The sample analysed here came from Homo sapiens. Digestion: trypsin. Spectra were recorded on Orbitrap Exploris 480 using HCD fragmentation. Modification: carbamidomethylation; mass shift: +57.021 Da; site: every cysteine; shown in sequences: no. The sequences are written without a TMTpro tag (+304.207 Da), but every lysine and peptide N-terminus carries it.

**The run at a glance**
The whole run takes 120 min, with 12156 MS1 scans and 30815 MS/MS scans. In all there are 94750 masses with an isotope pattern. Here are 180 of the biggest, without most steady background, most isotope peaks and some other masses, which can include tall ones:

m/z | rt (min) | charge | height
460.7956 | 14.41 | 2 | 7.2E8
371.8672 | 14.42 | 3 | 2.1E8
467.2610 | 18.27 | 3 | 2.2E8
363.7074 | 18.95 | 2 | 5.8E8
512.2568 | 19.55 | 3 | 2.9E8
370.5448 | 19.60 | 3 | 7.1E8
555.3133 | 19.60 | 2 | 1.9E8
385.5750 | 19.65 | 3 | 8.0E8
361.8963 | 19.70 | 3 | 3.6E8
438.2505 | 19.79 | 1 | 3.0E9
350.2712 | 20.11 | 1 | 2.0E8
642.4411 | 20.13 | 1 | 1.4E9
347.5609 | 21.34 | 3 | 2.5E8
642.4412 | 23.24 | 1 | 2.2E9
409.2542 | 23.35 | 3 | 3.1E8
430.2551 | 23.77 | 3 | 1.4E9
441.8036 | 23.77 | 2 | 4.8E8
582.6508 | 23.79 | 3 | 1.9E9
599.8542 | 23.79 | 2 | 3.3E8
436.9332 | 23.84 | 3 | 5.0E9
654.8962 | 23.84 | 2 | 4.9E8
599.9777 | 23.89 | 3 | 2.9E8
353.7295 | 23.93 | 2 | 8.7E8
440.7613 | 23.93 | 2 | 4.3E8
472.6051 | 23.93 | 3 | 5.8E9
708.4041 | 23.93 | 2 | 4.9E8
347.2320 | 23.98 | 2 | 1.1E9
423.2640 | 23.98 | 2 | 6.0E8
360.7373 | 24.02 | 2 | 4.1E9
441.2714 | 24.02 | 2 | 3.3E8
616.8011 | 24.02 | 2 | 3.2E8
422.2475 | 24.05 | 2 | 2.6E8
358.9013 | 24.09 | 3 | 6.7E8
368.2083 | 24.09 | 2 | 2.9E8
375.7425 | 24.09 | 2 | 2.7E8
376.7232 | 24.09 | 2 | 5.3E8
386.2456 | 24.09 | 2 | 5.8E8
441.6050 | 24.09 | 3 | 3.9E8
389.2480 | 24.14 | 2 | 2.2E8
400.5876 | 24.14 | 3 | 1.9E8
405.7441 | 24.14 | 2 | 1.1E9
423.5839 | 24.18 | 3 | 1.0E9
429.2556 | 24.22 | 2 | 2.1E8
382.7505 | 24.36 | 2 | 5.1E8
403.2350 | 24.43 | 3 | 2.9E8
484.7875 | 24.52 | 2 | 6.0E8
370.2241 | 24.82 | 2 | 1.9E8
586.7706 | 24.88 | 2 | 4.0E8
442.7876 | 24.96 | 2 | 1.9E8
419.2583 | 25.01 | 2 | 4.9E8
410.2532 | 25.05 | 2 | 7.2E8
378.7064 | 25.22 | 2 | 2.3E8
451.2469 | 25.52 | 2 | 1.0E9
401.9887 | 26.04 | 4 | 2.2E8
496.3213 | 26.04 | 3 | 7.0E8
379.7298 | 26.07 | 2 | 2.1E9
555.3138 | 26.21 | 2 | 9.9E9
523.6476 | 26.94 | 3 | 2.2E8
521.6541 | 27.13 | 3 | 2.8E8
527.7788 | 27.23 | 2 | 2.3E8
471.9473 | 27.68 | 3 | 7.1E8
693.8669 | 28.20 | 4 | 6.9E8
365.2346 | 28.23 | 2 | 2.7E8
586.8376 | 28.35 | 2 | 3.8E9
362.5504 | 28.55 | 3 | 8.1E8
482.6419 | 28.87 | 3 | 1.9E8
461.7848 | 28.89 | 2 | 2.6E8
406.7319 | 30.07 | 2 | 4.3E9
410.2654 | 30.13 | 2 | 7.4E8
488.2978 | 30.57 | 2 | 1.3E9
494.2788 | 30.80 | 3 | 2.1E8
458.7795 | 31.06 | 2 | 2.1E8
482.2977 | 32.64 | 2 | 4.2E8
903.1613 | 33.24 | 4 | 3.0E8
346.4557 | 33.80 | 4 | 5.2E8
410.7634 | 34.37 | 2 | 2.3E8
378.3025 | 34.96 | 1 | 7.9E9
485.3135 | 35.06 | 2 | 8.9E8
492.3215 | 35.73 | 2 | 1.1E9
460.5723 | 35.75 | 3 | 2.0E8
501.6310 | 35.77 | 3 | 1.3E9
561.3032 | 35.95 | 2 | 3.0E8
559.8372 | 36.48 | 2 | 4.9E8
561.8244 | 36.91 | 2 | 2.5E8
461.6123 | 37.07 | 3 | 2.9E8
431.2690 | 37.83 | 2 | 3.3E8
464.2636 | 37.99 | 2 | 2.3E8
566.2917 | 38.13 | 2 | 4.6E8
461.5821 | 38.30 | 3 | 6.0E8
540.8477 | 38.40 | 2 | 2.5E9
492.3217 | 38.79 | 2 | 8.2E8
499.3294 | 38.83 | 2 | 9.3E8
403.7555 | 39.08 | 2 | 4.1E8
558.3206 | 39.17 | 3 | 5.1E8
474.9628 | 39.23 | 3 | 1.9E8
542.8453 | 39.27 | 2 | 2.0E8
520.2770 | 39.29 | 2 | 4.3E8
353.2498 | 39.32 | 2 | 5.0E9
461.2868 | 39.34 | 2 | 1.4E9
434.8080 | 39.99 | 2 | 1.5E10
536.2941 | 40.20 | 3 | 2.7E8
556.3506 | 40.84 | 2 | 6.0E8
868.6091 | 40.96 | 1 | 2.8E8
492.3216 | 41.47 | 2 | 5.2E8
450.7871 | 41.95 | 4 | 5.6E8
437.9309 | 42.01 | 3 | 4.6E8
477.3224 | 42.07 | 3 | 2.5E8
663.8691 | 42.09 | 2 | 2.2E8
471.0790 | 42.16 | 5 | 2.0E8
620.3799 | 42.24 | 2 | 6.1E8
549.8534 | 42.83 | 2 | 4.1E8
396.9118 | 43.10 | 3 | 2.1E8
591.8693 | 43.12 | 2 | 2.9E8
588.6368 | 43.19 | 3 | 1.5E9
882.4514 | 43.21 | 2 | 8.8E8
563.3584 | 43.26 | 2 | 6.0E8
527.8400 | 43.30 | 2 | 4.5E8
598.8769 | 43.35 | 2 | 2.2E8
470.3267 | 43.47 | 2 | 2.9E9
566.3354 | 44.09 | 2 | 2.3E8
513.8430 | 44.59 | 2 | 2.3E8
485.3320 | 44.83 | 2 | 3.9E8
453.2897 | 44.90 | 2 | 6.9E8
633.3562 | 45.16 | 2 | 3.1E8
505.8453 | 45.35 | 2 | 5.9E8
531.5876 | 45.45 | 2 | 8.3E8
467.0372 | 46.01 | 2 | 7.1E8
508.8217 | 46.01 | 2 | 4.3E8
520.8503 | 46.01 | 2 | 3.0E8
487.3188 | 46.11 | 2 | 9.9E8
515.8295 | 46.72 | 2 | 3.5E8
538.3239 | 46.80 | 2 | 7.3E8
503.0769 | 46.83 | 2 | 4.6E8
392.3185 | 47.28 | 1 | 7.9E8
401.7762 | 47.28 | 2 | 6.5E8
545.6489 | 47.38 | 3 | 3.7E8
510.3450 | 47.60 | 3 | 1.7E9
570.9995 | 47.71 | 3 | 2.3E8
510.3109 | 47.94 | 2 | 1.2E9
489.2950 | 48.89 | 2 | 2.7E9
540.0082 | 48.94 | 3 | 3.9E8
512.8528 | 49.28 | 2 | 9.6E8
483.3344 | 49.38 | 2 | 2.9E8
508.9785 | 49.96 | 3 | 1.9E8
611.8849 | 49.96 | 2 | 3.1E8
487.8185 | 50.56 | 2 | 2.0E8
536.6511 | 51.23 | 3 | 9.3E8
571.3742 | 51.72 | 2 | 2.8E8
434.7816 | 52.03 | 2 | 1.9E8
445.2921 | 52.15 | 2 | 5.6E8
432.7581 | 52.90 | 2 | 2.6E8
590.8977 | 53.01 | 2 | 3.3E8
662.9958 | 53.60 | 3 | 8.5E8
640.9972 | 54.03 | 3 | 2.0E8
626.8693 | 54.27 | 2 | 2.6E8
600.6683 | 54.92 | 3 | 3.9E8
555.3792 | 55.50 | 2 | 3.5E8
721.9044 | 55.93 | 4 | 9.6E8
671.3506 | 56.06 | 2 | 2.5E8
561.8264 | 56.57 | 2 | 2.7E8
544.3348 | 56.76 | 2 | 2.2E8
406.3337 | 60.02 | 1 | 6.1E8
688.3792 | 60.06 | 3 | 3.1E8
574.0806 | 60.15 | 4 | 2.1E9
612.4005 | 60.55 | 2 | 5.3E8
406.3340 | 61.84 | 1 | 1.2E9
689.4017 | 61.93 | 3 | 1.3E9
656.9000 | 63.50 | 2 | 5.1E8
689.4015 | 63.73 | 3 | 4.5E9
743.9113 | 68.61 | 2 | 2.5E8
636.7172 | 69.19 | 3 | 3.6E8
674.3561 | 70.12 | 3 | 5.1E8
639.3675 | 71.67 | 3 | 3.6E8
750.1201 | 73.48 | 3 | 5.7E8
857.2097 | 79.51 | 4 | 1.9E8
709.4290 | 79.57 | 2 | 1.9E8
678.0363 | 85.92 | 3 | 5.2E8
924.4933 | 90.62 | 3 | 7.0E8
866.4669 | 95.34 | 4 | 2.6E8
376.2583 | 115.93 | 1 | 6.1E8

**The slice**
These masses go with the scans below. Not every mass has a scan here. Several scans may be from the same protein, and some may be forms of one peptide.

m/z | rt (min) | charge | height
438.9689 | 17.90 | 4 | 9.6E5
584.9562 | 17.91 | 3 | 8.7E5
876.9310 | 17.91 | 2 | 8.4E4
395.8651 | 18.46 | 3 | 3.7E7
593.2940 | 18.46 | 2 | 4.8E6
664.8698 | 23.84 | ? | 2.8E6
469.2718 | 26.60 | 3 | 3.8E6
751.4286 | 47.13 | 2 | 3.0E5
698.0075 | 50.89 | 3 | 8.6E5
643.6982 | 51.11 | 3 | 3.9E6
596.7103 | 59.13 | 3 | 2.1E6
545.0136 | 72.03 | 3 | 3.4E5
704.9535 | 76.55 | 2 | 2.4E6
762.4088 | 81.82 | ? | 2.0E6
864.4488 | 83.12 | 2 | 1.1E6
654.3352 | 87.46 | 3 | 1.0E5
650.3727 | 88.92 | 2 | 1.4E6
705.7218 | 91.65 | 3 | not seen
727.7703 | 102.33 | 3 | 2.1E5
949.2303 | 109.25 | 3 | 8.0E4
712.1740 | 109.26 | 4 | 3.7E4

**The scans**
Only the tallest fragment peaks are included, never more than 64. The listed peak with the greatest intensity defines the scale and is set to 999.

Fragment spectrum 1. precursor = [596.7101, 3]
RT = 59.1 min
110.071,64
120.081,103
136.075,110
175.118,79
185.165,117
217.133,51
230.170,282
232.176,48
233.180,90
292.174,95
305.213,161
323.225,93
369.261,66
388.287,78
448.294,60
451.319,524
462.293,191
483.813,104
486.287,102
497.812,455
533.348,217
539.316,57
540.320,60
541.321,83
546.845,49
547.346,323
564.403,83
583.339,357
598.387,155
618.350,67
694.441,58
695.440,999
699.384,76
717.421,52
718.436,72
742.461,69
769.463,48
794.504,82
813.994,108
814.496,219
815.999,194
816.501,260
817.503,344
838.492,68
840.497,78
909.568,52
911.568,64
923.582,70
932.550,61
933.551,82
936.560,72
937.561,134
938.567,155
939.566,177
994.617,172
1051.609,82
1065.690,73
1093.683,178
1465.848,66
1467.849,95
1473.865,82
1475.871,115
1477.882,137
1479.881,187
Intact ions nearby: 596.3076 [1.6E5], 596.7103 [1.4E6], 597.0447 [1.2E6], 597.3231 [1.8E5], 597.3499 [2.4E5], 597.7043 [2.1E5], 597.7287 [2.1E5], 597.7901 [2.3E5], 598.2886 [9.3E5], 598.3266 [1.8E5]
Assigned peaks: 451.319: y1, 598.387: y2, 695.440: y3, 794.504: y4, 1051.609: y7, 369.261: b1(2+), 923.582: b3, 462.293: b3(2+), 994.617: b4, 497.812: b4(2+), 1093.683: b5, 547.346: b5(2+), 1065.690: a5, 120.081: imm. F, 305.213: whole tag
Rank 1: KGEAVPFK (confident, 99%)

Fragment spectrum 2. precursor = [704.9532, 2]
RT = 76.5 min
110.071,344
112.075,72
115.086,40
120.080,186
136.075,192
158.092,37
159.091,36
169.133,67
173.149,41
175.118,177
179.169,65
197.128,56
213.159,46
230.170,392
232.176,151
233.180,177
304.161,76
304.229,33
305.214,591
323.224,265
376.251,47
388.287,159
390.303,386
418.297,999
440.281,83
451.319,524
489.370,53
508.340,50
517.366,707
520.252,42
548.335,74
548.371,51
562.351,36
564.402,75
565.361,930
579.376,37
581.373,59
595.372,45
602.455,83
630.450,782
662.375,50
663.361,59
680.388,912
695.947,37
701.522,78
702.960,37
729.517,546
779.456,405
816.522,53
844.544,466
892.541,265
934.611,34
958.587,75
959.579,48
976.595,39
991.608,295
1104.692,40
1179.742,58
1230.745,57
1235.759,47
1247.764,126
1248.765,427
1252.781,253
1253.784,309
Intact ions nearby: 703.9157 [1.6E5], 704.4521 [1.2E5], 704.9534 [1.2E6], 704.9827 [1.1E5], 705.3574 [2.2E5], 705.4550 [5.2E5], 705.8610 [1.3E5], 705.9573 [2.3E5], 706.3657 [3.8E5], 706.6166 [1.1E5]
Assigned peaks: 451.319: y1, 565.361: y2, 680.388: y3, 779.456: y4, 892.541: y5, 991.608: y6, 418.297: b1, 517.366: b2, 630.450: b3, 729.517: b4, 844.544: b5, 958.587: b6, 548.335: y2-NH3, 662.375: y3-H2O, 663.361: y3-NH3, 390.303: a1, 489.370: a2, 602.455: a3, 701.522: a4, 695.947: p-H2O(2+), 213.159: internal-VL, 305.214: whole tag
Rank 1: IVLVDNK (confident, 99%)

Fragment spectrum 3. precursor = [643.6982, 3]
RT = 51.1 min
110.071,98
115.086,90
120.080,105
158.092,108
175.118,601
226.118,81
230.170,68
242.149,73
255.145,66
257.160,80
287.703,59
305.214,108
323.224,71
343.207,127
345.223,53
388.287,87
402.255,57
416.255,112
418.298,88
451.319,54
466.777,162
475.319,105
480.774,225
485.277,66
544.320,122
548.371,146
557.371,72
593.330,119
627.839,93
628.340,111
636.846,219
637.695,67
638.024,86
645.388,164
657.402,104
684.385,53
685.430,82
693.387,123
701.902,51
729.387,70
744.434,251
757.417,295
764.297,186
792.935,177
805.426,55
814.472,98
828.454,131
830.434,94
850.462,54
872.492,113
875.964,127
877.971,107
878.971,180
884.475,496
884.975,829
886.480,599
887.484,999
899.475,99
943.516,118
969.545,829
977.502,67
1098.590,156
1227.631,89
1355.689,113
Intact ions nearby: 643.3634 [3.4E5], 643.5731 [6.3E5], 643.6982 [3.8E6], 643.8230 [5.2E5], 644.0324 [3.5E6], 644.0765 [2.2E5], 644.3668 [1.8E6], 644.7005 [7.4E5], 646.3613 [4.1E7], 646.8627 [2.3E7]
Assigned peaks: 175.118: y1, 345.223: y3, 544.320: y5, 657.402: y6, 744.434: y7, 872.492: y8, 969.545: y9, 485.277: y9(2+), 1098.590: y10, 1227.631: y11, 1355.689: y12, 418.298: b1, 287.703: b2(2+), 480.774: b5(2+), 593.330: b7(2+), 636.846: b8(2+), 693.387: b9(2+), 757.417: b10(2+), 792.935: b11(2+), 828.454: b12(2+), 158.092: y1-NH3, 257.160: y2-NH3, 557.371: b2-NH3, 685.430: b3-NH3, 814.472: b4-NH3, 943.516: b5-NH3, 627.839: b8-H2O(2+), 684.385: b9-H2O(2+), 637.695: p-H2O(3+), 638.024: p-NH3(3+), 226.118: internal-PQ, 242.149: internal-LQ, 305.214: whole tag, 628.340: b8-H2O(2+) iso1
Rank 1: LRQEEPQSLQAAVR (confident, 99%)

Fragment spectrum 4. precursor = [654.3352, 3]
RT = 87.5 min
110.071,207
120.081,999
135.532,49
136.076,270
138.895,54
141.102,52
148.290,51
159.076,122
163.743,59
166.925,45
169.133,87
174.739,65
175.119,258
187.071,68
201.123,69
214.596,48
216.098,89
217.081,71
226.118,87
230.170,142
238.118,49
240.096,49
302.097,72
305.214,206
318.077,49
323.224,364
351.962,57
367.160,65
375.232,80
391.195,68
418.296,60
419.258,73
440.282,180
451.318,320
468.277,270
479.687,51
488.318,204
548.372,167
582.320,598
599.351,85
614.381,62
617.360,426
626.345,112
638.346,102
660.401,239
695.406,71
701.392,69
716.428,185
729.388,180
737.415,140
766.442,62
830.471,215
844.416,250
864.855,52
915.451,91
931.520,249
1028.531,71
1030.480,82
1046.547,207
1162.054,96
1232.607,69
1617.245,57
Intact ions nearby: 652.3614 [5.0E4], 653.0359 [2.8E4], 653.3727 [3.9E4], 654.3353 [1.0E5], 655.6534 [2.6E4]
Assigned peaks: 175.119: y1, 375.232: y3, 488.318: y4, 617.360: y5, 716.428: y6, 830.471: y7, 931.520: y8, 1046.547: y9, 1232.607: y11, 468.277: b1, 582.320: b2, 729.388: b3, 844.416: b4, 915.451: b5, 1030.480: b6, 599.351: y5-H2O, 1028.531: y9-H2O, 440.282: a1, 701.392: a3, 159.076: internal-N[Deamidated]A-CO, 187.071: internal-N[Deamidated]A, 201.123: internal-LS, 216.098: internal-TN, 217.081: internal-DT, 302.097: internal-N[Deamidated]AD, 120.081: imm. F, 136.076: imm. Y, 305.214: whole tag
Rank 1: YNFN[Deamidated]ADTNVELSLR (confident, 99%)

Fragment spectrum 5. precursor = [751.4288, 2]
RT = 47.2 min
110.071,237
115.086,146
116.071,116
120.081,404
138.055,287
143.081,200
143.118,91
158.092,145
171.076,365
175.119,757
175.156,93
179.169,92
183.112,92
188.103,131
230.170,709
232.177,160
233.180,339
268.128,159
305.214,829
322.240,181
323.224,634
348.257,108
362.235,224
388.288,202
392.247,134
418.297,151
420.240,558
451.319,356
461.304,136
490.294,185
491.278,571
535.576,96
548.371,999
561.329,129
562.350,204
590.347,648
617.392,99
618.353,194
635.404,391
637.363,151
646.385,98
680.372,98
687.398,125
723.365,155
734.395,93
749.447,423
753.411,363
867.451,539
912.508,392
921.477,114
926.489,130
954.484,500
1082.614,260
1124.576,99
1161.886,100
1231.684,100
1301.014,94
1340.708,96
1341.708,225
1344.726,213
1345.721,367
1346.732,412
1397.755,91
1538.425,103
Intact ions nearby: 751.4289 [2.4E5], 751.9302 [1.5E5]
Assigned peaks: 451.319: y1, 548.371: y2, 635.404: y3, 749.447: y4, 912.508: y5, 1082.614: y7, 420.240: b1, 491.278: b2, 590.347: b3, 753.411: b4, 867.451: b5, 954.484: b6, 617.392: y3-H2O, 392.247: a1, 562.350: a3, 926.489: a6, 305.214: whole tag
Rank 1: DAVYNSPK (confident, 99%)

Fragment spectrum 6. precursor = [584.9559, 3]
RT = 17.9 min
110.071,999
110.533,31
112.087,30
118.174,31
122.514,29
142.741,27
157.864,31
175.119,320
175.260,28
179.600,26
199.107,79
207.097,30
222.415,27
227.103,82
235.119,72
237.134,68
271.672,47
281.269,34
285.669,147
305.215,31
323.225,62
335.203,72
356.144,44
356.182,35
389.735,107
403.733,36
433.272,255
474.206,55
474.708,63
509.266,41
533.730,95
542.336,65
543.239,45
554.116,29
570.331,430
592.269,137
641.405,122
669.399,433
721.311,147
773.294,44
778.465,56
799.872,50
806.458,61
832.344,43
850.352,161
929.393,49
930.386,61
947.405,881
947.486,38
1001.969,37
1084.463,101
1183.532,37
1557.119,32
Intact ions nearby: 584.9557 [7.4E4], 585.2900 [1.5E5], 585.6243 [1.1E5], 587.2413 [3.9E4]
Assigned peaks: 175.119: y1, 592.269: y6, 721.311: y7, 850.352: y8, 947.405: y9, 474.206: y9(2+), 1084.463: y10, 1183.532: y11, 433.272: b1, 570.331: b2, 285.669: b2(2+), 669.399: b3, 335.203: b3(2+), 806.458: b4, 403.733: b4(2+), 832.344: y8-H2O, 929.393: y9-H2O, 930.386: y9-NH3, 533.730: y10-H2O(2+), 542.336: a2, 641.405: a3, 778.465: a4, 199.107: internal-PE-CO, 227.103: internal-PE, 235.119: internal-HP, 237.134: internal-HV, 356.144: internal-PEE, 110.071: imm. H, 112.087: imm. R-NH3, 305.215: whole tag, 474.708: y9(2+) iso1
Rank 1: QHVHPEETGGSDR (confident, 99%)

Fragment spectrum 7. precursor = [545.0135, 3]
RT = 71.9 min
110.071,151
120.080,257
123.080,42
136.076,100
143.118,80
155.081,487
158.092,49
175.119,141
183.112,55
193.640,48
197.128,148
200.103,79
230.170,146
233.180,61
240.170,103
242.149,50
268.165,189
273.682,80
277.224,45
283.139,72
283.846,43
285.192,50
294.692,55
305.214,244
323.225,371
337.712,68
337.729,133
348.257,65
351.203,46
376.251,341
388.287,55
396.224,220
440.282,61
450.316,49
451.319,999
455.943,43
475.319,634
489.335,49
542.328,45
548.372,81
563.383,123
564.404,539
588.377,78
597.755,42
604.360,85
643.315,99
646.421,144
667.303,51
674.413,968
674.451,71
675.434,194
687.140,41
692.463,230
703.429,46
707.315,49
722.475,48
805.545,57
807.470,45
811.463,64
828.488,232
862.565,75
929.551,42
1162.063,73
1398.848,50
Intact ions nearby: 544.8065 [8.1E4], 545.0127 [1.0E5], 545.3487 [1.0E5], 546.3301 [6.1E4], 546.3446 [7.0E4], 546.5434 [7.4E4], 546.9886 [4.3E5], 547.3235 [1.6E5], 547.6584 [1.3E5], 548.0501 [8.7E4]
Assigned peaks: 451.319: y1, 564.404: y2, 692.463: y3, 805.545: y4, 862.565: y5, 376.251: b1, 475.319: b2, 674.413: b4, 828.488: b6, 674.451: y3-H2O, 675.434: y3-NH3, 811.463: b6-NH3, 348.257: a1, 646.421: a4, 155.081: internal-PG, 200.103: internal-AQ, 242.149: internal-LQ, 268.165: internal-PGL, 283.139: internal-QPG, 396.224: internal-VAQP, 305.214: whole tag
Rank 1: AVAQPGLQLK (confident, 99%)

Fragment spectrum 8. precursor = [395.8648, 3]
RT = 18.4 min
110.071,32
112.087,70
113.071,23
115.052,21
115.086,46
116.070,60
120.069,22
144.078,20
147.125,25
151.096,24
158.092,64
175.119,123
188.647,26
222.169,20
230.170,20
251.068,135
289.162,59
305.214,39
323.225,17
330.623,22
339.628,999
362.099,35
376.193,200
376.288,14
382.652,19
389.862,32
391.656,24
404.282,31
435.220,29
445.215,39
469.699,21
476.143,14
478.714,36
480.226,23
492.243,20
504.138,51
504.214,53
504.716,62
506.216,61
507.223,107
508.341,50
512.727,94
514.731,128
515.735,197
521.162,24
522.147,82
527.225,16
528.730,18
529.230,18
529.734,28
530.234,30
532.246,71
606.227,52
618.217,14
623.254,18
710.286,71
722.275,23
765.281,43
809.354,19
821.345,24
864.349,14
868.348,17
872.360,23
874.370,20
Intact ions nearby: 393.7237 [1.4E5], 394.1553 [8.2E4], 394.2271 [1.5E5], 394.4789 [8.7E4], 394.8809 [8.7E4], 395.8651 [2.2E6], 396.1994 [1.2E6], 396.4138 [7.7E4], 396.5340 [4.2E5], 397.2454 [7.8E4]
Assigned peaks: 175.119: y1, 289.162: y3, 391.656: y6(2+), 404.282: b1, 158.092: y1-NH3, 765.281: y6-NH3, 376.288: a1, 389.862: p-H2O(3+), 112.087: imm. R-NH3, 305.214: whole tag
Rank 1: VWM[Oxidation]CGGR (fairly confident, 85%)

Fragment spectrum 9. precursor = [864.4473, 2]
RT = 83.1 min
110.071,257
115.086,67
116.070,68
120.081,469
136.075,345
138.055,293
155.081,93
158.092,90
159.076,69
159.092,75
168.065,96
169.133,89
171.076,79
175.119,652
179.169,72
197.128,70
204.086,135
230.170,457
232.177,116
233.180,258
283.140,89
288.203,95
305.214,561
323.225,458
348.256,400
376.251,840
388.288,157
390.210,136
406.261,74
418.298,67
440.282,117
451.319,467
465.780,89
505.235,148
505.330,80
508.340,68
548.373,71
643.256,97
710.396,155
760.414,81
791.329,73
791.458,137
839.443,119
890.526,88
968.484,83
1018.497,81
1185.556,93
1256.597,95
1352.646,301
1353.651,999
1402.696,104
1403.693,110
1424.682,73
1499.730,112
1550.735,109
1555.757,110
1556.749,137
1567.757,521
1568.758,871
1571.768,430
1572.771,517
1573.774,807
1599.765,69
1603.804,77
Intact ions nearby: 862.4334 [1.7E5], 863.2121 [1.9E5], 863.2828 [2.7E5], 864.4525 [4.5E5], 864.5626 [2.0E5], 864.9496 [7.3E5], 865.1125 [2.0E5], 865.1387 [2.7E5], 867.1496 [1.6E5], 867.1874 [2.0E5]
Assigned peaks: 175.119: y1, 288.203: y2, 710.396: y5, 839.443: y6, 968.484: y7, 1352.646: y11, 376.251: b1, 760.414: b5, 1018.497: b7, 158.092: y1-NH3, 348.256: a1, 643.256: internal-PASEEE, 120.081: imm. F, 305.214: whole tag
Rank 1: APASEEEFQFLR (confident, 99%)

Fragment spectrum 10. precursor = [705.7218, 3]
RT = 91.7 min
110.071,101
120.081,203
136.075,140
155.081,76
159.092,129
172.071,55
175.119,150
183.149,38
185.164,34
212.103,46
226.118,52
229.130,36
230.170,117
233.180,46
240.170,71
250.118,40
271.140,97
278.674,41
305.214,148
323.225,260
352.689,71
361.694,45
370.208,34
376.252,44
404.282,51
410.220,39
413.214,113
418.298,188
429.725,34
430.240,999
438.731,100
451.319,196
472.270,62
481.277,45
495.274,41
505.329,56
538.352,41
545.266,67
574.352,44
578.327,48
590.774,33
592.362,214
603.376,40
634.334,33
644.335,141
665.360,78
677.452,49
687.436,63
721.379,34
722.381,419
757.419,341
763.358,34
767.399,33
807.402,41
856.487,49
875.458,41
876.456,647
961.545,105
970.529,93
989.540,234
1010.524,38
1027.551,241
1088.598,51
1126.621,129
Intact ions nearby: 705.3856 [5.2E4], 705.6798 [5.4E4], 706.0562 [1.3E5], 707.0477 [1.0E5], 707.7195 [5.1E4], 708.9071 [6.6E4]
Assigned peaks: 175.119: y1, 430.240: y4, 545.266: y5, 644.335: y6, 757.419: y7, 856.487: y8, 970.529: y9, 1027.551: y10, 1126.621: y11, 418.298: b1, 578.327: b2, 665.360: b3, 722.381: b4, 876.456: b6, 989.540: b7, 1088.598: b8, 229.130: y2-NH3, 413.214: y4-NH3, 370.208: y7-H2O(2+), 1010.524: y10-NH3, 961.545: a7, 155.081: internal-GP, 172.071: internal-GN, 212.103: internal-GPG, 271.140: internal-VGN, 305.214: whole tag
Rank 1: LCSGPGIVGNVLVDPSAR (confident, 99%)

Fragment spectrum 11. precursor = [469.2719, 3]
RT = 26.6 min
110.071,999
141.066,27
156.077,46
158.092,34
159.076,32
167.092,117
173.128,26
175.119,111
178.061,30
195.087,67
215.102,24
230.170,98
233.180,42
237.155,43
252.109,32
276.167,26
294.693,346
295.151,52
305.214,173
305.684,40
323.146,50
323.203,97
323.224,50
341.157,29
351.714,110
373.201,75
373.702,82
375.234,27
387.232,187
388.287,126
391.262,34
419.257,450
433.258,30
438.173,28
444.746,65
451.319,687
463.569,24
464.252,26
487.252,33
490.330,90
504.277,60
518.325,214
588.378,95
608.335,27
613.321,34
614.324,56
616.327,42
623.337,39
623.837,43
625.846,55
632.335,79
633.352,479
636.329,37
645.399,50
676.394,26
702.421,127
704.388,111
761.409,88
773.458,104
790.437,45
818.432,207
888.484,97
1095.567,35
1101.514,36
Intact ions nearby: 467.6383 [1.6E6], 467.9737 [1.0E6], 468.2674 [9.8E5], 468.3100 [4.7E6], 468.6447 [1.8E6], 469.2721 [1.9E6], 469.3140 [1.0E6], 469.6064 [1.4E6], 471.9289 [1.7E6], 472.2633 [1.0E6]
Assigned peaks: 451.319: y1, 588.378: y2, 294.693: y2(2+), 645.399: y3, 323.203: y3(2+), 702.421: y4, 351.714: y4(2+), 773.458: y5, 387.232: y5(2+), 888.484: y6, 444.746: y6(2+), 419.257: b1, 518.325: b2, 633.352: b3, 704.388: b4, 761.409: b5, 818.432: b6, 616.327: b3-NH3, 391.262: a1, 490.330: a2, 676.394: a4, 790.437: a6, 167.092: internal-GH-CO, 195.087: internal-GH, 215.102: internal-VN[Deamidated], 252.109: internal-GGH, 323.146: internal-AGGH, 110.071: imm. H, 305.214: whole tag
Rank 1: NVN[Deamidated]AGGHK (confident, 99%)

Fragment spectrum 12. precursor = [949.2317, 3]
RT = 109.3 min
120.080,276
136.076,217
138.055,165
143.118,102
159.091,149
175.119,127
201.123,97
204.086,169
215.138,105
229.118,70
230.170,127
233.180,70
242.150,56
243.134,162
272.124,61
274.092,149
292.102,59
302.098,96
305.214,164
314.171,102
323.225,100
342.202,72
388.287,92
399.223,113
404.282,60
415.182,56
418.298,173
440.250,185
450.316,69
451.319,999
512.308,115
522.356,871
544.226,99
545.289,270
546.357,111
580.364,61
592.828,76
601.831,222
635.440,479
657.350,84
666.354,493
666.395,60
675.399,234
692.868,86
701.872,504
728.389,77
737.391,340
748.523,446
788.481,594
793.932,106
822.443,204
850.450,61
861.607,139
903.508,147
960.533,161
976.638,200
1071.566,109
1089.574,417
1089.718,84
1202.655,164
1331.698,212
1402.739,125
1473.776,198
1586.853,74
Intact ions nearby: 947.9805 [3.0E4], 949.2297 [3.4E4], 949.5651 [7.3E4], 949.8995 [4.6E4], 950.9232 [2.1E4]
Assigned peaks: 451.319: y1, 522.356: y2, 635.440: y3, 748.523: y4, 861.607: y5, 976.638: y6, 1089.718: y7, 418.298: b1, 546.357: b2, 675.399: b3, 788.481: b4, 903.508: b5, 960.533: b6, 1089.574: b7, 1202.655: b8, 1331.698: b9, 1402.739: b10, 1473.776: b11, 1586.853: b12, 1071.566: b7-H2O, 201.123: internal-LD-CO, 215.138: internal-EL-CO, 229.118: internal-LD, 242.150: internal-ALG, 243.134: internal-EL, 272.124: internal-EAA, 302.098: internal-DGE, 314.171: internal-LEA, 342.202: internal-LLD, 399.223: internal-GLLD, 415.182: internal-ELDG, 305.214: whole tag
Rank 1: LQELDGELEAALGLLDIILAK (confident, 99%)

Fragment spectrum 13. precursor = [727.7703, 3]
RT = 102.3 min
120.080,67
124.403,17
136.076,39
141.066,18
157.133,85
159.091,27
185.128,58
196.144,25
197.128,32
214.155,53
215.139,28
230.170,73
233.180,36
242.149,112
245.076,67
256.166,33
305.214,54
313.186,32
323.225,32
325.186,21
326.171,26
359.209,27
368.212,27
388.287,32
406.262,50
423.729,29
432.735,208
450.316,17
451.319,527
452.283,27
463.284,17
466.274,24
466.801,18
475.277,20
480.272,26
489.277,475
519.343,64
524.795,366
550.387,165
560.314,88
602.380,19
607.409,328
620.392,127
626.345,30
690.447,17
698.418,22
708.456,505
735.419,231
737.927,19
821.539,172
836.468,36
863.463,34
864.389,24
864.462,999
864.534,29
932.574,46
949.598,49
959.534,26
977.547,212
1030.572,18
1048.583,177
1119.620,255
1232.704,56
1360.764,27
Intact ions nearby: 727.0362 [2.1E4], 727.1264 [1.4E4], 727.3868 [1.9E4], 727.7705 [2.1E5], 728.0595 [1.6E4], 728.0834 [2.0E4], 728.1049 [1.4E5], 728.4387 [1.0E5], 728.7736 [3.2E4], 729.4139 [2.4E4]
Assigned peaks: 451.319: y1, 550.387: y2, 607.409: y3, 708.456: y4, 821.539: y5, 949.598: y6, 406.262: b1, 519.343: b2, 620.392: b3, 735.419: b4, 864.462: b5, 977.547: b6, 1048.583: b7, 1119.620: b8, 1232.704: b9, 1360.764: b10, 690.447: y4-H2O, 932.574: y6-NH3, 602.380: b3-H2O, 959.534: b6-H2O, 1030.572: b7-H2O, 836.468: a5, 157.133: internal-LA-CO, 185.128: internal-LA, 197.128: internal-LT-H2O, 214.155: internal-LQ-CO, 215.139: internal-LT, 242.149: internal-LQ, 245.076: internal-DE, 256.166: internal-LAA, 313.186: internal-ALQ, 305.214: whole tag
Rank 1: TLTDELAALQITGVK (confident, 99%)

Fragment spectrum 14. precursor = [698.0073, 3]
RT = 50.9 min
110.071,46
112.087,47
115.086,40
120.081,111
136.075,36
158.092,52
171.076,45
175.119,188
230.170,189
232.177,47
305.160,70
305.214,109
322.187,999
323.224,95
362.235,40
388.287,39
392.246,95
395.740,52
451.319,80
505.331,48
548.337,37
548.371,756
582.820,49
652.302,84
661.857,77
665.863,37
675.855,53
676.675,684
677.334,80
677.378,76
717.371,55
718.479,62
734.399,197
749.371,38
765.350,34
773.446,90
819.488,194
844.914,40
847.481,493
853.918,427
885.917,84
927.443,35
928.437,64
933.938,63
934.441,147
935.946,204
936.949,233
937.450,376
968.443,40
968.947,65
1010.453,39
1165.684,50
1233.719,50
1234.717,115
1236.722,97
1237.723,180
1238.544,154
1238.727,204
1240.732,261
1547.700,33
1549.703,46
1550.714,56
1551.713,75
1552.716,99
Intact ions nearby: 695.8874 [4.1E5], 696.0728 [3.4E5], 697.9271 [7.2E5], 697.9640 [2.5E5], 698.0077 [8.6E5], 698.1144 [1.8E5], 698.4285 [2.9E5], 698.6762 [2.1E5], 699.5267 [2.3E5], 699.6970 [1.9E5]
Assigned peaks: 175.119: y1, 322.187: y2, 392.246: b1, 505.331: b2, 395.740: b4(2+), 675.855: b10(2+), 749.371: b11(2+), 885.917: b14(2+), 158.092: y1-NH3, 305.160: y2-NH3, 765.350: y7-CH4SO, 1010.453: y10-CH4SO, 1238.544: y12-CH4SO, 773.446: b4-NH3, 676.675: p-CH4SO(3+), 112.087: imm. R-NH3, 120.081: imm. F, 305.214: whole tag
Rank 1: SLERPMSSASM[Oxidation]ASDFR (fairly confident, 85%)

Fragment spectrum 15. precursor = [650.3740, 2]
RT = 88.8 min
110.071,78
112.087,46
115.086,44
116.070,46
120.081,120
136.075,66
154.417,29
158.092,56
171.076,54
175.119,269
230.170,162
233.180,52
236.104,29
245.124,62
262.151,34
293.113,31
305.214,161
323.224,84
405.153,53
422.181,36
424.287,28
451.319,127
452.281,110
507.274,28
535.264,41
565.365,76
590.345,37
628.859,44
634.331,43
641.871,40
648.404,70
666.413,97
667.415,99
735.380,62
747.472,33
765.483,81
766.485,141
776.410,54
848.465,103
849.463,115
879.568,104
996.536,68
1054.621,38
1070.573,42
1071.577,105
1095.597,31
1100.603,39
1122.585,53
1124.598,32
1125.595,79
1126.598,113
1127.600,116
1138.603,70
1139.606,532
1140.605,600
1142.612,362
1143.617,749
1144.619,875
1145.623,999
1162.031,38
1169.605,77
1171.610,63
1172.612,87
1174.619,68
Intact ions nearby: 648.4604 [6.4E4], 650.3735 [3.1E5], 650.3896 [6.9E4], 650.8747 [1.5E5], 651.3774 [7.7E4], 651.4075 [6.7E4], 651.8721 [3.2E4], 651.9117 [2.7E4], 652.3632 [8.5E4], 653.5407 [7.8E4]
Assigned peaks: 175.119: y1, 262.151: y2, 422.181: y3, 535.264: y4, 634.331: y5, 735.380: y6, 848.465: y7, 452.281: b1, 565.365: b2, 666.413: b3, 765.483: b4, 158.092: y1-NH3, 245.124: y2-NH3, 405.153: y3-NH3, 648.404: b3-H2O, 747.472: b4-H2O, 424.287: a1, 112.087: imm. R-NH3, 120.081: imm. F, 305.214: whole tag
Rank 1: FLTVLCSR (confident, 99%)

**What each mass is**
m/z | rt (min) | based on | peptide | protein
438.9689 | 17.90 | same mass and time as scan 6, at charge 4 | QHVHPEETGGSDR | RNASE4
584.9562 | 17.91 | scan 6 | QHVHPEETGGSDR | RNASE4
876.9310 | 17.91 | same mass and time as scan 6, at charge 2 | QHVHPEETGGSDR | RNASE4
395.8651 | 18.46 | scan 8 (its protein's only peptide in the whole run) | VWM[Oxidation]CGGR | GALNT10 (rests on one peptide)
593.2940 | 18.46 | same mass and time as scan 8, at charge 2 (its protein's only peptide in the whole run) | VWM[Oxidation]CGGR | GALNT10 (rests on one peptide)
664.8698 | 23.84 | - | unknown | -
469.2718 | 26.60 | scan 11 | NVN[Deamidated]AGGHK | VDAC1
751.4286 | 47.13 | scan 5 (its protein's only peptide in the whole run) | DAVYNSPK | OLFML1 (rests on one peptide)
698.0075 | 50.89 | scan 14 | SLERPMSSASM[Oxidation]ASDFR | SORBS2
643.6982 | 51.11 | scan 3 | LRQEEPQSLQAAVR | PML
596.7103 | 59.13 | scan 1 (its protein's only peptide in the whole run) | KGEAVPFK | ATP2B4 (rests on one peptide)
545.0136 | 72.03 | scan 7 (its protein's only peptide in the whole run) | AVAQPGLQLK | THBS3 (rests on one peptide)
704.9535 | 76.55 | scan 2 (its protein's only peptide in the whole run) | IVLVDNK | JCHAIN (rests on one peptide)
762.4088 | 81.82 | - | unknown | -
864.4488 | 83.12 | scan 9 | APASEEEFQFLR | PML
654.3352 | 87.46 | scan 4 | YNFN[Deamidated]ADTNVELSLR | SORBS2
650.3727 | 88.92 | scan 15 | FLTVLCSR | ANXA4
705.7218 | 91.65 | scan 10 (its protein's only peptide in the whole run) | LCSGPGIVGNVLVDPSAR | GMPPB (rests on one peptide)
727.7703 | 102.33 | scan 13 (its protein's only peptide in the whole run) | TLTDELAALQITGVK | HSD17B11 (rests on one peptide)
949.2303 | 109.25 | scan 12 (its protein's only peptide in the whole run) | LQELDGELEAALGLLDIILAK | GCN1 (rests on one peptide)
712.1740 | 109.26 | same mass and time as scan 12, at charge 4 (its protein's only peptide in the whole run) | LQELDGELEAALGLLDIILAK | GCN1 (rests on one peptide)

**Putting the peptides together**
- Scans 3 and 9: 2 peptides of Protein PML (PML, P29590). These scans cover residues 45-56 and 359-372 of its 882 residues.
- Scans 4 and 14: 2 peptides of Sorbin and SH3 domain-containing protein 2 (SORBS2, O94875). These scans cover residues 239-254 and 947-960 of its 1100 residues.